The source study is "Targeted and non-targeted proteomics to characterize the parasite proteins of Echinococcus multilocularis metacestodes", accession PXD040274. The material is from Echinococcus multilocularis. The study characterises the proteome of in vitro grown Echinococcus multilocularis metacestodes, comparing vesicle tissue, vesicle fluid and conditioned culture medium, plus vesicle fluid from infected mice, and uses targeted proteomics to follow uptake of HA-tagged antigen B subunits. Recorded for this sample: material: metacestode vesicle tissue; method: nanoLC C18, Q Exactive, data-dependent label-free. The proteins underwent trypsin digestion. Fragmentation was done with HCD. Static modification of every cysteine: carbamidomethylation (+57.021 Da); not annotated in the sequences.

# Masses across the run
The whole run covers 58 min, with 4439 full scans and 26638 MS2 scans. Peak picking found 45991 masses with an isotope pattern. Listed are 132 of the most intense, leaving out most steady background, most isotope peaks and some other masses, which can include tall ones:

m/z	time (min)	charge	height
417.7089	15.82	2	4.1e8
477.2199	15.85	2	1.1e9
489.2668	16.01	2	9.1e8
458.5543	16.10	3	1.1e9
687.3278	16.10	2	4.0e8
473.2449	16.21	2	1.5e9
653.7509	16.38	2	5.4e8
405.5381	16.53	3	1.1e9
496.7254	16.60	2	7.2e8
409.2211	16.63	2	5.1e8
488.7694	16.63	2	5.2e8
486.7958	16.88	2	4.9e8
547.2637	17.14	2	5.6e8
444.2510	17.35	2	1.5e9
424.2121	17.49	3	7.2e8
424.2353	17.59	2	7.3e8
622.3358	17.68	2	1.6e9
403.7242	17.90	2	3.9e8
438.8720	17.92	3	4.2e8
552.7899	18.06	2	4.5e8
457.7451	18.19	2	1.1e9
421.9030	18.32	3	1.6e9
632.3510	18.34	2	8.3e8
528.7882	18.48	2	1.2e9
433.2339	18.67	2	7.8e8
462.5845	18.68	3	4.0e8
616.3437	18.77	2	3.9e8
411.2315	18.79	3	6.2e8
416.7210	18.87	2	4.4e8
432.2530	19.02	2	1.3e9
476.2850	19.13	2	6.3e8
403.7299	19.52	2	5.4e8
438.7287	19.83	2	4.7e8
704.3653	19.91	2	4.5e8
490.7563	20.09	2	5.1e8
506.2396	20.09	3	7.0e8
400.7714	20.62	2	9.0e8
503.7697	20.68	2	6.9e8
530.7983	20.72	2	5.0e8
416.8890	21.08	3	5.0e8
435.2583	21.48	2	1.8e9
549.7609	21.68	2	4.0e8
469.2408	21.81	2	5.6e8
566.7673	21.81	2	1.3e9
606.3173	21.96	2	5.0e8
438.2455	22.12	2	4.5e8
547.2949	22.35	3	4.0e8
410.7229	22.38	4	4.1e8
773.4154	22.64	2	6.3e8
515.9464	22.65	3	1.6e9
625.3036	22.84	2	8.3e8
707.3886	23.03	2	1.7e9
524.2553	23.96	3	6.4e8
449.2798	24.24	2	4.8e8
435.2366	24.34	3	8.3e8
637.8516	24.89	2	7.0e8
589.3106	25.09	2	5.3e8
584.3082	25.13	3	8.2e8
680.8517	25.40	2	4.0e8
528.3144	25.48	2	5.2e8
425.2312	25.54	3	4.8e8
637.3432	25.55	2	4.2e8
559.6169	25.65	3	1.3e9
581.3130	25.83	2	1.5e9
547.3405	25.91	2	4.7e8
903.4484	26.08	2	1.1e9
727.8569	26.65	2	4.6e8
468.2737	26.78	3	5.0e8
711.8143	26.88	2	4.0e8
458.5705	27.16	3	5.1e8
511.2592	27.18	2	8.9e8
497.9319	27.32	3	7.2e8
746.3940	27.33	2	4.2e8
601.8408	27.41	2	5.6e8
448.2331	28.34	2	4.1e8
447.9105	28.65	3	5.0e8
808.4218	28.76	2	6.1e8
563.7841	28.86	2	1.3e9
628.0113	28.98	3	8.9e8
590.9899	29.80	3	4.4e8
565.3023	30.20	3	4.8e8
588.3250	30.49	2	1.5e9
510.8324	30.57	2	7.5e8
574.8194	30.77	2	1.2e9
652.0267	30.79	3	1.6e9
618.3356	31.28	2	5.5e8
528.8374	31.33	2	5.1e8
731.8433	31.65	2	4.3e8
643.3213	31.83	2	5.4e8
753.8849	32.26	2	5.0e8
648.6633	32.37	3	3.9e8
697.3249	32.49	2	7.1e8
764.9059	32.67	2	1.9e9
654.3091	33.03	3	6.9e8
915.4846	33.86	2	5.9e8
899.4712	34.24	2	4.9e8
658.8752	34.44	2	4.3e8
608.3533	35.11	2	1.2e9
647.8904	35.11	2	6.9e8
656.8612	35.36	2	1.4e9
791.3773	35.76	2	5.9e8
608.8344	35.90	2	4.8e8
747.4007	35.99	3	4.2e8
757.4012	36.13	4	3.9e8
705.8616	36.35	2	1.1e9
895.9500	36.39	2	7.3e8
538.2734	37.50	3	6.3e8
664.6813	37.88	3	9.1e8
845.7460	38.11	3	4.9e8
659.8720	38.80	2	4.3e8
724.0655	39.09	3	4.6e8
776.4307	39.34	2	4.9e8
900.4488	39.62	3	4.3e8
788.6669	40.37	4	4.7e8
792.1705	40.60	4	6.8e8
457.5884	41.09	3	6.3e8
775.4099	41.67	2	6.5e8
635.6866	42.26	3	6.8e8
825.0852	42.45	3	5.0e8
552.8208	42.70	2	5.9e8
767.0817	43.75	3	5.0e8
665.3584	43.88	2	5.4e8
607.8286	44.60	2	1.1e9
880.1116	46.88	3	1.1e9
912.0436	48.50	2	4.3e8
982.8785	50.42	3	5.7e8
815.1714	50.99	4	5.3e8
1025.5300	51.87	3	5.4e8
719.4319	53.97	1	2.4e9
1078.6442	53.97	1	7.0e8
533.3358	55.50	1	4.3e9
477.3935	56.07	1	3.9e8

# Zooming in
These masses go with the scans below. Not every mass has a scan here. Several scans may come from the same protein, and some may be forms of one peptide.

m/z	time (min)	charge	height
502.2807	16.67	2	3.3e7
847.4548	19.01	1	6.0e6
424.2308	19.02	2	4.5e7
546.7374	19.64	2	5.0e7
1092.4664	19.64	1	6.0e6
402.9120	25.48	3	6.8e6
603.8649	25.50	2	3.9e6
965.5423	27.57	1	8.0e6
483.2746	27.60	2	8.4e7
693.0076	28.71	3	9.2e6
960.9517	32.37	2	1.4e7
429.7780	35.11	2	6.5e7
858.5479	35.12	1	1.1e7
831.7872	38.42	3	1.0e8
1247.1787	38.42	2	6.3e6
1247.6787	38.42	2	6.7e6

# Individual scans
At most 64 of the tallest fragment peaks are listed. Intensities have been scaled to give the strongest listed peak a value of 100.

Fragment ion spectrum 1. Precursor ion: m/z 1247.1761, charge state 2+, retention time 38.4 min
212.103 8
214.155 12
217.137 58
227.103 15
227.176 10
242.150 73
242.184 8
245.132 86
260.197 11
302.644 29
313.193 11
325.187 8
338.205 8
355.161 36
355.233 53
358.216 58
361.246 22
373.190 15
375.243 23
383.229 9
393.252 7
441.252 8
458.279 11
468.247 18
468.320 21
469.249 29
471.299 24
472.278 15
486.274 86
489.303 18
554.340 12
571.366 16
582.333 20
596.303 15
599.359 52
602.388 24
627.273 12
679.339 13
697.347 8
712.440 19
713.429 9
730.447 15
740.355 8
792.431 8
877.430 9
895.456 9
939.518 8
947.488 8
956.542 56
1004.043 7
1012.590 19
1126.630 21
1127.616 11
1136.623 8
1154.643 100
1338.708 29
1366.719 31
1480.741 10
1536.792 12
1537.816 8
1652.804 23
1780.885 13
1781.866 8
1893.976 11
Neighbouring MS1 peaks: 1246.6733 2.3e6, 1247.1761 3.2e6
Possible sequences:
1. MLLQILKGDNPDPTPEQLQTIK at M+1	99%
Protein: Annexin (EmuJ_000193700, A0A087W0H7)
Peak annotations:
212.103 8 internal NP
214.155 12 internal LQ-CO
217.137 58 a2
227.103 15 internal PE
227.176 10 internal LL
242.150 73 internal LQ
242.184 8 y2-H2O
245.132 86 b2
260.197 11 y2
302.644 29 unknown
313.193 11 unknown
325.187 8 unknown
338.205 8 unknown
355.161 36 internal PEQ
355.233 53 internal LLQ
358.216 58 b3
361.246 22 y3
373.190 15 unknown
375.243 23 unknown
383.229 9 unknown
393.252 7 unknown
441.252 8 unknown
458.279 11 a4
468.247 18 internal PEQL
468.320 21 internal LLQI
469.249 29 b4-NH3
471.299 24 unknown
472.278 15 y4-NH3
486.274 86 b4
489.303 18 y4
554.340 12 unknown
571.366 16 a5
582.333 20 b5-NH3
596.303 15 internal PEQLQ
599.359 52 b5
602.388 24 y5
627.273 12 unknown
679.339 13 unknown
697.347 8 internal PEQLQT
712.440 19 b6
713.429 9 unknown
730.447 15 y6
740.355 8 unknown
792.431 8 unknown
877.430 9 unknown
895.456 9 unknown
939.518 8 y8-NH3
947.488 8 y17²⁺
956.542 56 y8
1004.043 7 y18²⁺
1012.590 19 b9
1126.630 21 b10
1127.616 11 unknown
1136.623 8 y10-H2O
1154.643 100 y10
1338.708 29 b12
1366.719 31 y12
1480.741 10 unknown
1536.792 12 b14
1537.816 8 unknown
1652.804 23 y15
1780.885 13 unknown
1781.866 8 unknown
1893.976 11 y17

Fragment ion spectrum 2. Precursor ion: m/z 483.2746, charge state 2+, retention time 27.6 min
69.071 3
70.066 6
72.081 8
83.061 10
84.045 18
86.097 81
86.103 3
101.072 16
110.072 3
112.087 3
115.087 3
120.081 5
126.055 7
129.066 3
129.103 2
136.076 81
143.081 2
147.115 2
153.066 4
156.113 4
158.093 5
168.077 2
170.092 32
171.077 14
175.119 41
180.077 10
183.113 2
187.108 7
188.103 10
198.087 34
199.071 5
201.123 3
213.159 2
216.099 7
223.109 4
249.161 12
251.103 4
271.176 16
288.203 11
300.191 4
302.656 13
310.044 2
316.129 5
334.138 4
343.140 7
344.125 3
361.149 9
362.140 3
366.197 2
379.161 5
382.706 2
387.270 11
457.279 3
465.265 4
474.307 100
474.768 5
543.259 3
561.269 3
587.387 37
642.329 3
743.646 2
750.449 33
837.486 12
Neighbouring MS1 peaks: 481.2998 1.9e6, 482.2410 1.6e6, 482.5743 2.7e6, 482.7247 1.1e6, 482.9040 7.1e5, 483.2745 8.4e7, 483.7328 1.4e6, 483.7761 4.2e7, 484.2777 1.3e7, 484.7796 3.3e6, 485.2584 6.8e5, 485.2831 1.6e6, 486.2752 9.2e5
Possible sequences:
1. QSYISVLR	99%
Protein: Annexin (EmuJ_000193700, A0A087W0H7)
Peak annotations:
69.071 3 unknown
70.066 6 unknown
72.081 8 imm(V)
83.061 10 unknown
84.045 18 imm(Q-NH3)
86.097 81 imm(L/I)
86.103 3 unknown
101.072 16 a1
110.072 3 unknown
112.087 3 imm(R-NH3)
115.087 3 unknown
120.081 5 unknown
126.055 7 unknown
129.066 3 unknown
129.103 2 unknown
136.076 81 imm(Y)
143.081 2 unknown
147.115 2 unknown
153.066 4 unknown
156.113 4 unknown
158.093 5 y1-NH3
168.077 2 unknown
170.092 32 unknown
171.077 14 unknown
175.119 41 y1
180.077 10 unknown
183.113 2 internal IS-H2O
187.108 7 internal SV
188.103 10 a2
198.087 34 b2-H2O
199.071 5 b2-NH3
201.123 3 internal IS
213.159 2 internal VL
216.099 7 b2
223.109 4 internal SY-CO
249.161 12 unknown
251.103 4 internal SY
271.176 16 y2-NH3
288.203 11 y2
300.191 4 internal ISV
302.656 13 unknown
310.044 2 unknown
316.129 5 unknown
334.138 4 unknown
343.140 7 unknown
344.125 3 unknown
361.149 9 b3-H2O
362.140 3 b3-NH3
366.197 2 unknown
379.161 5 b3
382.706 2 unknown
387.270 11 y3
457.279 3 y4-NH3
465.265 4 unknown
474.307 100 y4
474.768 5 precursor-NH3²⁺
543.259 3 unknown
561.269 3 b5-H2O
587.387 37 y5
642.329 3 unknown
743.646 2 unknown
750.449 33 y6
837.486 12 y7

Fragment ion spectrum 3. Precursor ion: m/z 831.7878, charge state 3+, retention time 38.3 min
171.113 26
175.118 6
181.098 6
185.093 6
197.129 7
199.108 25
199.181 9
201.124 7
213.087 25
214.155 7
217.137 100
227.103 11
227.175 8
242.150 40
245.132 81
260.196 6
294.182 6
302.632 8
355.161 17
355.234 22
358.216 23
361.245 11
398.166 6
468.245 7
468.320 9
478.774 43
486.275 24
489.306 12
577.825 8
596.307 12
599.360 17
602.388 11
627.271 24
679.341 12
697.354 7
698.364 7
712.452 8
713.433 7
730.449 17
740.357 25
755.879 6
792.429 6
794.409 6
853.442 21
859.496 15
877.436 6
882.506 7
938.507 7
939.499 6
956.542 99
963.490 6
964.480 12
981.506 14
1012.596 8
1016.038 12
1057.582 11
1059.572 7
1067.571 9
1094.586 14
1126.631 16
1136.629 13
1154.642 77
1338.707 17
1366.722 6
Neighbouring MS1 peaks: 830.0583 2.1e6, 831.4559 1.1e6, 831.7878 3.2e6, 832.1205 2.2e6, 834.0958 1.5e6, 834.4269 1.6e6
Possible sequences:
1. MLLQILKGDNPDPTPEQLQTIK at M+1	99%
Protein: Annexin (EmuJ_000193700, A0A087W0H7)
Peak annotations:
171.113 26 internal PT-CO
175.118 6 unknown
181.098 6 internal PT-H2O
185.093 6 internal PD-CO
197.129 7 unknown
199.108 25 internal PT
199.181 9 internal LL-CO
201.124 7 unknown
213.087 25 internal PD
214.155 7 internal LQ-CO
217.137 100 a2
227.103 11 internal PE
227.175 8 internal LL
242.150 40 internal LQ
245.132 81 b2
260.196 6 y2
294.182 6 unknown
302.632 8 unknown
355.161 17 internal PEQ
355.234 22 internal LLQ
358.216 23 b3
361.245 11 y3
398.166 6 unknown
468.245 7 internal PEQL
468.320 9 internal LLQI
478.774 43 y8²⁺
486.275 24 b4
489.306 12 y4
577.825 8 y10²⁺
596.307 12 internal PEQLQ
599.360 17 b5
602.388 11 y5
627.271 24 unknown
679.341 12 unknown
697.354 7 internal PEQLQT
698.364 7 unknown
712.452 8 unknown
713.433 7 unknown
730.449 17 y6
740.357 25 unknown
755.879 6 unknown
792.429 6 unknown
794.409 6 unknown
853.442 21 unknown
859.496 15 y7
877.436 6 unknown
882.506 7 unknown
938.507 7 unknown
939.499 6 unknown
956.542 99 y8
963.490 6 unknown
964.480 12 unknown
981.506 14 unknown
1012.596 8 b9
1016.038 12 unknown
1057.582 11 y9
1059.572 7 unknown
1067.571 9 unknown
1094.586 14 unknown
1126.631 16 b10
1136.629 13 y10-H2O
1154.642 77 y10
1338.707 17 b12
1366.722 6 y12

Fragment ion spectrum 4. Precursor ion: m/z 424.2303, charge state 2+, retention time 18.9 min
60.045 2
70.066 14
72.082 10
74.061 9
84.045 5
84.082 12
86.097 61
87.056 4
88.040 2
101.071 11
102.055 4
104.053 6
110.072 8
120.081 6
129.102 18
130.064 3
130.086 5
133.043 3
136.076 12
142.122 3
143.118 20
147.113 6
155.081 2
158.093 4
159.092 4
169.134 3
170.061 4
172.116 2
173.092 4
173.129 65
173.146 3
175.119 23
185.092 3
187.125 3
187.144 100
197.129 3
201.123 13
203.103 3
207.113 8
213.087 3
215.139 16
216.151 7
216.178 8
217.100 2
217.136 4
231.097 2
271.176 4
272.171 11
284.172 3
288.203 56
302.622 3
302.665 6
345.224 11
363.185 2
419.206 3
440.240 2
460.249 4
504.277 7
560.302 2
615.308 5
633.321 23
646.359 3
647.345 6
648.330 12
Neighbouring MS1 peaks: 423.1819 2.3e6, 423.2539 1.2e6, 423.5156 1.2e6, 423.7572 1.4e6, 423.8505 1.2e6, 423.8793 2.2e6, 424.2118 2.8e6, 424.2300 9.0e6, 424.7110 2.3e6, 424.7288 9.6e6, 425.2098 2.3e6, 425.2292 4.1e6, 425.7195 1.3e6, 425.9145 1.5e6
Possible sequences:
1. TLETDIR	95%
Protein: Annexin (EmuJ_000193700, A0A087W0H7)
Peak annotations:
60.045 2 unknown
70.066 14 unknown
72.082 10 unknown
74.061 9 a1
84.045 5 imm(E-H2O)
84.082 12 unknown
86.097 61 imm(L/I)
87.056 4 unknown
88.040 2 imm(D)
101.071 11 unknown
102.055 4 imm(E)
104.053 6 unknown
110.072 8 unknown
120.081 6 unknown
129.102 18 unknown
130.064 3 unknown
130.086 5 unknown
133.043 3 unknown
136.076 12 unknown
142.122 3 unknown
143.118 20 unknown
147.113 6 unknown
155.081 2 unknown
158.093 4 y1-NH3
159.092 4 unknown
169.134 3 unknown
170.061 4 unknown
172.116 2 unknown
173.092 4 unknown
173.129 65 unknown
173.146 3 unknown
175.119 23 y1
185.092 3 unknown
187.125 3 unknown
187.144 100 a2
197.129 3 b2-H2O
201.123 13 unknown
203.103 3 internal ET-CO
207.113 8 unknown
213.087 3 internal ET-H2O
215.139 16 b2
216.151 7 unknown
216.178 8 unknown
217.100 2 unknown
217.136 4 unknown
231.097 2 internal ET
271.176 4 y2-NH3
272.171 11 unknown
284.172 3 unknown
288.203 56 y2
302.622 3 unknown
302.665 6 unknown
345.224 11 unknown
363.185 2 unknown
419.206 3 unknown
440.240 2 unknown
460.249 4 unknown
504.277 7 y4
560.302 2 unknown
615.308 5 y5-H2O
633.321 23 y5
646.359 3 unknown
647.345 6 unknown
648.330 12 unknown

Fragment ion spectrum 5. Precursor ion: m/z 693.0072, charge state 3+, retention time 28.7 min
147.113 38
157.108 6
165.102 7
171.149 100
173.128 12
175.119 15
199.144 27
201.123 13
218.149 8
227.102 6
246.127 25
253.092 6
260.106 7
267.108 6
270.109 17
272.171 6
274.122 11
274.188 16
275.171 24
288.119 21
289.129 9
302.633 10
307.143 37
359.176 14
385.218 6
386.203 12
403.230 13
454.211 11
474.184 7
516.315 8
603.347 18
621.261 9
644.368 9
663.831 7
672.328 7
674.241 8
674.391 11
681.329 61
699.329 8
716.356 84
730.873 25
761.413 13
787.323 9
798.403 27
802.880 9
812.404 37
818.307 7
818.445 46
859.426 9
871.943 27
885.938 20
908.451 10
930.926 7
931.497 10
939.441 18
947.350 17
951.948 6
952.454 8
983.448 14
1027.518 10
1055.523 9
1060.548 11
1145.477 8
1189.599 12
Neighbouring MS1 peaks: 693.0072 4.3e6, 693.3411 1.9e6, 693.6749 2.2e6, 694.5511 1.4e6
Possible sequences:
1. RTLETDIRSETTGYFCK	90%
Protein: Annexin (EmuJ_000193700, A0A087W0H7)
Peak annotations:
147.113 38 y1
157.108 6 unknown
165.102 7 unknown
171.149 100 unknown
173.128 12 unknown
175.119 15 unknown
199.144 27 unknown
201.123 13 unknown
218.149 8 unknown
227.102 6 unknown
246.127 25 unknown
253.092 6 unknown
260.106 7 unknown
267.108 6 unknown
270.109 17 unknown
272.171 6 unknown
274.122 11 unknown
274.188 16 unknown
275.171 24 unknown
288.119 21 unknown
289.129 9 unknown
302.633 10 unknown
307.143 37 y2
359.176 14 unknown
385.218 6 internal DIR
386.203 12 unknown
403.230 13 unknown
454.211 11 y3
474.184 7 unknown
516.315 8 unknown
603.347 18 unknown
621.261 9 unknown
644.368 9 unknown
663.831 7 unknown
672.328 7 y11-H2O²⁺
674.241 8 unknown
674.391 11 unknown
681.329 61 y11²⁺
699.329 8 b6-NH3
716.356 84 b6
730.873 25 b13²⁺
761.413 13 unknown
787.323 9 unknown
798.403 27 unknown
802.880 9 unknown
812.404 37 b14²⁺
818.307 7 unknown
818.445 46 unknown
859.426 9 unknown
871.943 27 unknown
885.938 20 b15²⁺
908.451 10 unknown
930.926 7 unknown
931.497 10 unknown
939.441 18 unknown
947.350 17 unknown
951.948 6 y16-H2O²⁺
952.454 8 y16-H2O²⁺+i
983.448 14 unknown
1027.518 10 unknown
1055.523 9 unknown
1060.548 11 unknown
1145.477 8 unknown
1189.599 12 unknown
Probable second peptide in the scan: VVCLYDHEEIGSASLQGAK, 3+, precursor 692.67. Ions: 199.144 [b2]; 218.149 [y2]; 275.171 [y3]; 359.176 [b3]; 403.230 [y4]; 516.315 [y5]; 603.347 [y6]; 761.413 [y8]; 1189.599 [y12]

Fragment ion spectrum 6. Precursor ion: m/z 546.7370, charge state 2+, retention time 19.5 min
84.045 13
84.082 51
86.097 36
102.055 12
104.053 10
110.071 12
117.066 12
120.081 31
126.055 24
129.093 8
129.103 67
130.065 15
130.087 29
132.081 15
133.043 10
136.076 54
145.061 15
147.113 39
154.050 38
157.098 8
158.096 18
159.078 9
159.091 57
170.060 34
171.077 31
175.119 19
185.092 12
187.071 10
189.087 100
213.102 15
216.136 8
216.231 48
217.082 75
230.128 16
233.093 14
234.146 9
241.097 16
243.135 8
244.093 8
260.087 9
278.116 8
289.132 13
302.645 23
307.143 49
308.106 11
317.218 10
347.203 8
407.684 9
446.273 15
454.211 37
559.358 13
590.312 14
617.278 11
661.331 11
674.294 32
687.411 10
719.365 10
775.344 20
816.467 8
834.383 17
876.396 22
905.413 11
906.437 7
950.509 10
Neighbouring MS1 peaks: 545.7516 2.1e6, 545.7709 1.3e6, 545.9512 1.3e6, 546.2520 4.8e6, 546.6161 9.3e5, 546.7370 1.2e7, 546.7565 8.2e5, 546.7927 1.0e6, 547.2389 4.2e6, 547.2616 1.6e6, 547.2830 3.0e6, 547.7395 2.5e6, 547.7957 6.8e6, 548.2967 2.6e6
Compared with scan 5, the neutral mass is about 984.54 Da lighter. Shared peaks include that scan's y1, y2 and y3.
Possible sequences:
1. SETTGYFCK	99%
Protein: Annexin (EmuJ_000193700, A0A087W0H7)
Peak annotations:
84.045 13 imm(E-H2O)
84.082 51 imm(K-NH3)
86.097 36 unknown
102.055 12 imm(E)
104.053 10 unknown
110.071 12 unknown
117.066 12 unknown
120.081 31 imm(F)
126.055 24 unknown
129.093 8 unknown
129.103 67 y1-H2O
130.065 15 unknown
130.087 29 y1-NH3
132.081 15 unknown
133.043 10 imm(C(cam))
136.076 54 imm(Y)
145.061 15 unknown
147.113 39 y1
154.050 38 unknown
157.098 8 unknown
158.096 18 unknown
159.078 9 unknown
159.091 57 unknown
170.060 34 unknown
171.077 31 unknown
175.119 19 unknown
185.092 12 unknown
187.071 10 unknown
189.087 100 a2
213.102 15 unknown
216.136 8 unknown
216.231 48 unknown
217.082 75 b2
230.128 16 unknown
233.093 14 unknown
234.146 9 unknown
241.097 16 unknown
243.135 8 unknown
244.093 8 unknown
260.087 9 unknown
278.116 8 unknown
289.132 13 y2-H2O
302.645 23 unknown
307.143 49 y2
308.106 11 unknown
317.218 10 unknown
347.203 8 unknown
407.684 9 unknown
446.273 15 unknown
454.211 37 y3
559.358 13 unknown
590.312 14 unknown
617.278 11 y4
661.331 11 unknown
674.294 32 y5
687.411 10 unknown
719.365 10 unknown
775.344 20 y6
816.467 8 unknown
834.383 17 unknown
876.396 22 y7
905.413 11 unknown
906.437 7 unknown
950.509 10 unknown

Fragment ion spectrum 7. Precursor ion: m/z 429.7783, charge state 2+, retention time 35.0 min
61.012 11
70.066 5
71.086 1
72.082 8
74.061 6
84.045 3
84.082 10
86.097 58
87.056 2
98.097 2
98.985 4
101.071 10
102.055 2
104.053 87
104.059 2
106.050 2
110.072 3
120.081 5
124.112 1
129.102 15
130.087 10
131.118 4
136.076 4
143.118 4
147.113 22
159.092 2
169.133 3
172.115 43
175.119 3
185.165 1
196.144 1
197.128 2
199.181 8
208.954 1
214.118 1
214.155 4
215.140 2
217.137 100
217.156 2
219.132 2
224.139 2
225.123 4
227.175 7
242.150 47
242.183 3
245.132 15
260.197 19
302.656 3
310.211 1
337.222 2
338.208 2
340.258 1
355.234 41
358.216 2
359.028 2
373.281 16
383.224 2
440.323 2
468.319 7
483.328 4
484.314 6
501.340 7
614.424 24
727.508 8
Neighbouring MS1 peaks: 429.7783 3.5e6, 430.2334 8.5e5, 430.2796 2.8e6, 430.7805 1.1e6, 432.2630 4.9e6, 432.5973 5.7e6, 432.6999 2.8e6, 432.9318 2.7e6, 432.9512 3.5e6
Possible sequences:
1. MLLQILK	99%
Protein: Annexin (EmuJ_000193700, A0A087W0H7)
Peak annotations:
61.012 11 unknown
70.066 5 unknown
71.086 1 unknown
72.082 8 unknown
74.061 6 unknown
84.045 3 imm(Q-NH3)
84.082 10 imm(K-NH3)
86.097 58 imm(L/I)
87.056 2 unknown
98.097 2 unknown
98.985 4 unknown
101.071 10 imm(Q)
102.055 2 unknown
104.053 87 imm(M)
104.059 2 unknown
106.050 2 unknown
110.072 3 unknown
120.081 5 unknown
124.112 1 unknown
129.102 15 y1-H2O
130.087 10 y1-NH3
131.118 4 unknown
136.076 4 unknown
143.118 4 unknown
147.113 22 y1
159.092 2 unknown
169.133 3 unknown
172.115 43 unknown
175.119 3 unknown
185.165 1 unknown
196.144 1 unknown
197.128 2 unknown
199.181 8 internal LL-CO
208.954 1 unknown
214.118 1 unknown
214.155 4 internal LQ-CO
215.140 2 unknown
217.137 100 a2
217.156 2 unknown
219.132 2 unknown
224.139 2 unknown
225.123 4 unknown
227.175 7 internal LL
242.150 47 internal LQ
242.183 3 unknown
245.132 15 b2
260.197 19 y2
302.656 3 unknown
310.211 1 unknown
337.222 2 unknown
338.208 2 unknown
340.258 1 unknown
355.234 41 internal LLQ
358.216 2 b3
359.028 2 unknown
373.281 16 y3
383.224 2 unknown
440.323 2 unknown
468.319 7 internal LLQI
483.328 4 y4-H2O
484.314 6 y4-NH3
501.340 7 y4
614.424 24 y5
727.508 8 y6

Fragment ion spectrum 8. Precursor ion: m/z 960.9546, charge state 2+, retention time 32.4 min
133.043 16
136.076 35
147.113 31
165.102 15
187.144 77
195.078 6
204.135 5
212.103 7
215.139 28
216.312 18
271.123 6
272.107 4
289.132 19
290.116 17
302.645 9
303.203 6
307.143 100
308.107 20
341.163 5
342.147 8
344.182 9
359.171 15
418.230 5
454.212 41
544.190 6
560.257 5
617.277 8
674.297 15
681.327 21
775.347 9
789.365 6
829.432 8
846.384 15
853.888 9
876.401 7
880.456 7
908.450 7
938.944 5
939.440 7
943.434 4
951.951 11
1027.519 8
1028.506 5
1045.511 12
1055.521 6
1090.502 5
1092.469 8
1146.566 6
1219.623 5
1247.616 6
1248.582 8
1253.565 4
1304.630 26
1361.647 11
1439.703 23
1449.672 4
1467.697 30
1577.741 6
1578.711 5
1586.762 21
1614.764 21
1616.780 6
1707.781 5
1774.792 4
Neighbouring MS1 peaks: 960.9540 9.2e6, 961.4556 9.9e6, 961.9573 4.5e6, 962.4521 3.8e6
Compared with scan 5, the neutral mass is about 156.11 Da lighter. Recurring here: that scan's y1, y2, y3 and y11²⁺. Shifted by that mass: scan 5's b6 to 560.257 (b5 here).
Possible sequences:
1. TLETDIRSETTGYFCK	99%
Protein: Annexin (EmuJ_000193700, A0A087W0H7)
Peak annotations:
133.043 16 imm(C(cam))
136.076 35 imm(Y)
147.113 31 y1
165.102 15 unknown
187.144 77 a2
195.078 6 unknown
204.135 5 unknown
212.103 7 unknown
215.139 28 b2
216.312 18 unknown
271.123 6 unknown
272.107 4 unknown
289.132 19 y2-H2O
290.116 17 y2-NH3
302.645 9 unknown
303.203 6 unknown
307.143 100 y2
308.107 20 internal FC
341.163 5 unknown
342.147 8 unknown
344.182 9 b3
359.171 15 unknown
418.230 5 unknown
454.212 41 y3
544.190 6 unknown
560.257 5 b5
617.277 8 y4
674.297 15 y5
681.327 21 y11²⁺
775.347 9 y6
789.365 6 y13²⁺
829.432 8 b7
846.384 15 unknown
853.888 9 y14²⁺
876.401 7 y7
880.456 7 unknown
908.450 7 unknown
938.944 5 unknown
939.440 7 unknown
943.434 4 unknown
951.951 11 precursor-H2O²⁺
1027.519 8 b9-H2O
1028.506 5 unknown
1045.511 12 b9
1055.521 6 unknown
1090.502 5 unknown
1092.469 8 y9
1146.566 6 b10
1219.623 5 a11
1247.616 6 b11
1248.582 8 y10
1253.565 4 unknown
1304.630 26 b12
1361.647 11 y11
1439.703 23 a13
1449.672 4 b13-H2O
1467.697 30 b13
1577.741 6 y13
1578.711 5 unknown
1586.762 21 a14
1614.764 21 b14
1616.780 6 unknown
1707.781 5 unknown
1774.792 4 b15

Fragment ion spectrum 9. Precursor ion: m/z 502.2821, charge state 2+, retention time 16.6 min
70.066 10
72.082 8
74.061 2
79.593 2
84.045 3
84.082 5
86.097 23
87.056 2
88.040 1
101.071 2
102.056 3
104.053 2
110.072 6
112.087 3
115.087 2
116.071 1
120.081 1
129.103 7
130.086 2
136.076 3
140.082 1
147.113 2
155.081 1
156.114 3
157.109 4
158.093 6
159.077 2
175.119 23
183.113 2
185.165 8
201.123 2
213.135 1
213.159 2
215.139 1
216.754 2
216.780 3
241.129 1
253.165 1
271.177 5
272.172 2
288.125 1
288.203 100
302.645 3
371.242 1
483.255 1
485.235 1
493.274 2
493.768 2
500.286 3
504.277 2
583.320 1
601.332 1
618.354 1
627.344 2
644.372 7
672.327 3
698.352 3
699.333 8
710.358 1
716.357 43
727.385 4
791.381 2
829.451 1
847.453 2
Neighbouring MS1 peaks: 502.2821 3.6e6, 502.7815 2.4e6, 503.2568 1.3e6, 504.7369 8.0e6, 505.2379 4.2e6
Relative to scan 4, the neutral mass is about 156.10 Da heavier. The peaks in common include that scan's y1, y2 and y4. Moved by the same mass: that scan's b2 to 371.242 (b3 here).
Possible sequences:
1. RTLETDIR	99%
Protein: Annexin (EmuJ_000193700, A0A087W0H7)
Peak annotations:
70.066 10 unknown
72.082 8 unknown
74.061 2 imm(T)
79.593 2 unknown
84.045 3 imm(E-H2O)
84.082 5 unknown
86.097 23 imm(L/I)
87.056 2 unknown
88.040 1 imm(D)
101.071 2 unknown
102.056 3 imm(E)
104.053 2 unknown
110.072 6 unknown
112.087 3 imm(R-NH3)
115.087 2 unknown
116.071 1 unknown
120.081 1 unknown
129.103 7 unknown
130.086 2 unknown
136.076 3 unknown
140.082 1 unknown
147.113 2 unknown
155.081 1 unknown
156.114 3 unknown
157.109 4 y1-H2O
158.093 6 y1-NH3
159.077 2 unknown
175.119 23 y1
183.113 2 unknown
185.165 8 unknown
201.123 2 unknown
213.135 1 unknown
213.159 2 unknown
215.139 1 internal TL
216.754 2 unknown
216.780 3 unknown
241.129 1 b2-NH3
253.165 1 unknown
271.177 5 y2-NH3
272.172 2 unknown
288.125 1 unknown
288.203 100 y2
302.645 3 unknown
371.242 1 b3
483.255 1 b4-NH3
485.235 1 unknown
493.274 2 precursor-H2O²⁺
493.768 2 precursor-NH3²⁺
500.286 3 b4
504.277 2 y4
583.320 1 b5-H2O
601.332 1 b5
618.354 1 unknown
627.344 2 unknown
644.372 7 unknown
672.327 3 unknown
698.352 3 b6-H2O
699.333 8 b6-NH3
710.358 1 unknown
716.357 43 b6
727.385 4 unknown
791.381 2 unknown
829.451 1 b7
847.453 2 y7

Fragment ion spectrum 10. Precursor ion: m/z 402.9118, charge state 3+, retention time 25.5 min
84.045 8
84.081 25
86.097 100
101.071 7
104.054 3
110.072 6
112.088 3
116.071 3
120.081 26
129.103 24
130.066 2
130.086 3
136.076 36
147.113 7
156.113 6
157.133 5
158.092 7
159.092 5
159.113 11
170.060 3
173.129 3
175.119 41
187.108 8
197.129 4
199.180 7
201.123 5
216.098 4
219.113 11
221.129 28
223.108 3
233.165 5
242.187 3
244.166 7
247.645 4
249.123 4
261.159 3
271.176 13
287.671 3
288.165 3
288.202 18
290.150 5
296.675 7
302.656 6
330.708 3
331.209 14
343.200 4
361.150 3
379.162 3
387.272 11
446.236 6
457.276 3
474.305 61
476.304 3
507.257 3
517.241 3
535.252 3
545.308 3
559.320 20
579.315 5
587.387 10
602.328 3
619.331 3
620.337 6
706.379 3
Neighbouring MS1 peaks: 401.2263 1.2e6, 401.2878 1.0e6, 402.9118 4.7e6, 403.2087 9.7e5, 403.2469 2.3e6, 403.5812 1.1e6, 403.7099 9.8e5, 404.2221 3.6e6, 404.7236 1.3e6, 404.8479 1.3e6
Compared with scan 2, the neutral mass is about 241.18 Da heavier. Shared peaks include scan 2's y1, y2, y3, y4 and y5. Moved by the same mass: scan 2's b2 to 457.276 (b4 here), b3 to 620.337 (b5 here).
Possible sequences:
1. LKQSYISVLR	99%
Protein: Annexin (EmuJ_000193700, A0A087W0H7)
Peak annotations:
84.045 8 imm(Q-NH3)
84.081 25 imm(K-NH3)
86.097 100 imm(L/I)
101.071 7 imm(Q)
104.054 3 unknown
110.072 6 unknown
112.088 3 imm(R-NH3)
116.071 3 unknown
120.081 26 unknown
129.103 24 unknown
130.066 2 unknown
130.086 3 unknown
136.076 36 imm(Y)
147.113 7 unknown
156.113 6 unknown
157.133 5 unknown
158.092 7 y1-NH3
159.092 5 unknown
159.113 11 internal SV-CO
170.060 3 unknown
173.129 3 internal IS-CO
175.119 41 y1
187.108 8 internal SV
197.129 4 unknown
199.180 7 unknown
201.123 5 internal IS
216.098 4 internal QS
219.113 11 unknown
221.129 28 unknown
223.108 3 unknown
233.165 5 unknown
242.187 3 b2
244.166 7 unknown
247.645 4 unknown
249.123 4 unknown
261.159 3 unknown
271.176 13 y2-NH3
287.671 3 unknown
288.165 3 unknown
288.202 18 y2
290.150 5 unknown
296.675 7 unknown
302.656 6 unknown
330.708 3 unknown
331.209 14 unknown
343.200 4 unknown
361.150 3 internal QSY-H2O
379.162 3 internal QSY
387.272 11 y3
446.236 6 unknown
457.276 3 b4
474.305 61 y4
476.304 3 unknown
507.257 3 internal KQSY
517.241 3 unknown
535.252 3 unknown
545.308 3 unknown
559.320 20 unknown
579.315 5 unknown
587.387 10 y5
602.328 3 b5-H2O
619.331 3 unknown
620.337 6 b5
706.379 3 unknown

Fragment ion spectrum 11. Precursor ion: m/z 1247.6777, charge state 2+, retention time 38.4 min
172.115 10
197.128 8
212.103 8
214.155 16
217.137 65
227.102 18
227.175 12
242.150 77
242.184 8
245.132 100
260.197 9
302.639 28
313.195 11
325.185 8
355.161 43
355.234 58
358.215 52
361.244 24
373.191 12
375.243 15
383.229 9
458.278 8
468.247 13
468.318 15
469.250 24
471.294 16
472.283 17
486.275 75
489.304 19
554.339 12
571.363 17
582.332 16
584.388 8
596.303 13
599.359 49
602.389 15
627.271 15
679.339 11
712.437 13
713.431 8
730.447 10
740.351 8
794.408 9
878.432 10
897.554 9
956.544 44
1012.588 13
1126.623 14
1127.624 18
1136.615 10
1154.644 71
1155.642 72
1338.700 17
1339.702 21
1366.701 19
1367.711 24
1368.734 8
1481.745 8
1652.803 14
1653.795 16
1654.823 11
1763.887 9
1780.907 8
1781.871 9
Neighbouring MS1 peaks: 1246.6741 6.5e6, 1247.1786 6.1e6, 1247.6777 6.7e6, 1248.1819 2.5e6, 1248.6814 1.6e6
Possible sequences:
1. MLLQILKGDNPDPTPEQLQTIK at M+2	95%
Protein: Annexin (EmuJ_000193700, A0A087W0H7)
Peak annotations:
172.115 10 unknown
197.128 8 unknown
212.103 8 internal NP
214.155 16 internal LQ-CO
217.137 65 a2
227.102 18 internal PE
227.175 12 internal LL
242.150 77 internal LQ
242.184 8 y2-H2O
245.132 100 b2
260.197 9 y2
302.639 28 unknown
313.195 11 unknown
325.185 8 unknown
355.161 43 internal PEQ
355.234 58 internal LLQ
358.215 52 b3
361.244 24 y3
373.191 12 unknown
375.243 15 unknown
383.229 9 unknown
458.278 8 a4
468.247 13 internal PEQL
468.318 15 internal LLQI
469.250 24 b4-NH3
471.294 16 y4-H2O
472.283 17 y4-NH3
486.275 75 b4
489.304 19 y4
554.339 12 unknown
571.363 17 a5
582.332 16 b5-NH3
584.388 8 unknown
596.303 13 internal PEQLQ
599.359 49 b5
602.389 15 y5
627.271 15 unknown
679.339 11 unknown
712.437 13 b6
713.431 8 unknown
730.447 10 y6
740.351 8 unknown
794.408 9 unknown
878.432 10 unknown
897.554 9 b8
956.544 44 y8
1012.588 13 b9
1126.623 14 b10
1127.624 18 b10+i
1136.615 10 unknown
1154.644 71 y10
1155.642 72 y10+i
1338.700 17 b12
1339.702 21 b12+i
1366.701 19 unknown
1367.711 24 unknown
1368.734 8 unknown
1481.745 8 unknown
1652.803 14 y15
1653.795 16 y15+i
1654.823 11 unknown
1763.887 9 y16-NH3
1780.907 8 y16
1781.871 9 unknown

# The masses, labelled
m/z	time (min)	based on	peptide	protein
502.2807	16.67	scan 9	RTLETDIR	Annexin (A0A087W0H7)
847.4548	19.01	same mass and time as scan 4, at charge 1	TLETDIR	Annexin (A0A087W0H7)
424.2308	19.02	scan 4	TLETDIR	Annexin (A0A087W0H7)
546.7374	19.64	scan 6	SETTGYFCK	Annexin (A0A087W0H7)
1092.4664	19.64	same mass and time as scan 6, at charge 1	SETTGYFCK	Annexin (A0A087W0H7)
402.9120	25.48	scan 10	LKQSYISVLR	Annexin (A0A087W0H7)
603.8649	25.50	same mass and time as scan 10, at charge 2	LKQSYISVLR	Annexin (A0A087W0H7)
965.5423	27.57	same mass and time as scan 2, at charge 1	QSYISVLR	Annexin (A0A087W0H7)
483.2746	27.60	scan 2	QSYISVLR	Annexin (A0A087W0H7)
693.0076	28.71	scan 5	RTLETDIRSETTGYFCK	Annexin (A0A087W0H7)
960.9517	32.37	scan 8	TLETDIRSETTGYFCK	Annexin (A0A087W0H7)
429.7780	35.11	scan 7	MLLQILK	Annexin (A0A087W0H7)
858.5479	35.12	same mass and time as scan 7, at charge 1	MLLQILK	Annexin (A0A087W0H7)
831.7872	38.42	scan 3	MLLQILKGDNPDPTPEQLQTIK at M+1	Annexin (A0A087W0H7)
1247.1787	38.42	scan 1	MLLQILKGDNPDPTPEQLQTIK at M+1	Annexin (A0A087W0H7)
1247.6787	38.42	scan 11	MLLQILKGDNPDPTPEQLQTIK at M+2	Annexin (A0A087W0H7)

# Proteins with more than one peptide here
- Scans 1, 2, 3, 4, 5, 6, 7, 8, 9, 10 and 11: 9 peptides of Annexin (EmuJ_000193700, A0A087W0H7). These scans cover residues 139-148 and 157-195 of its 354 residues.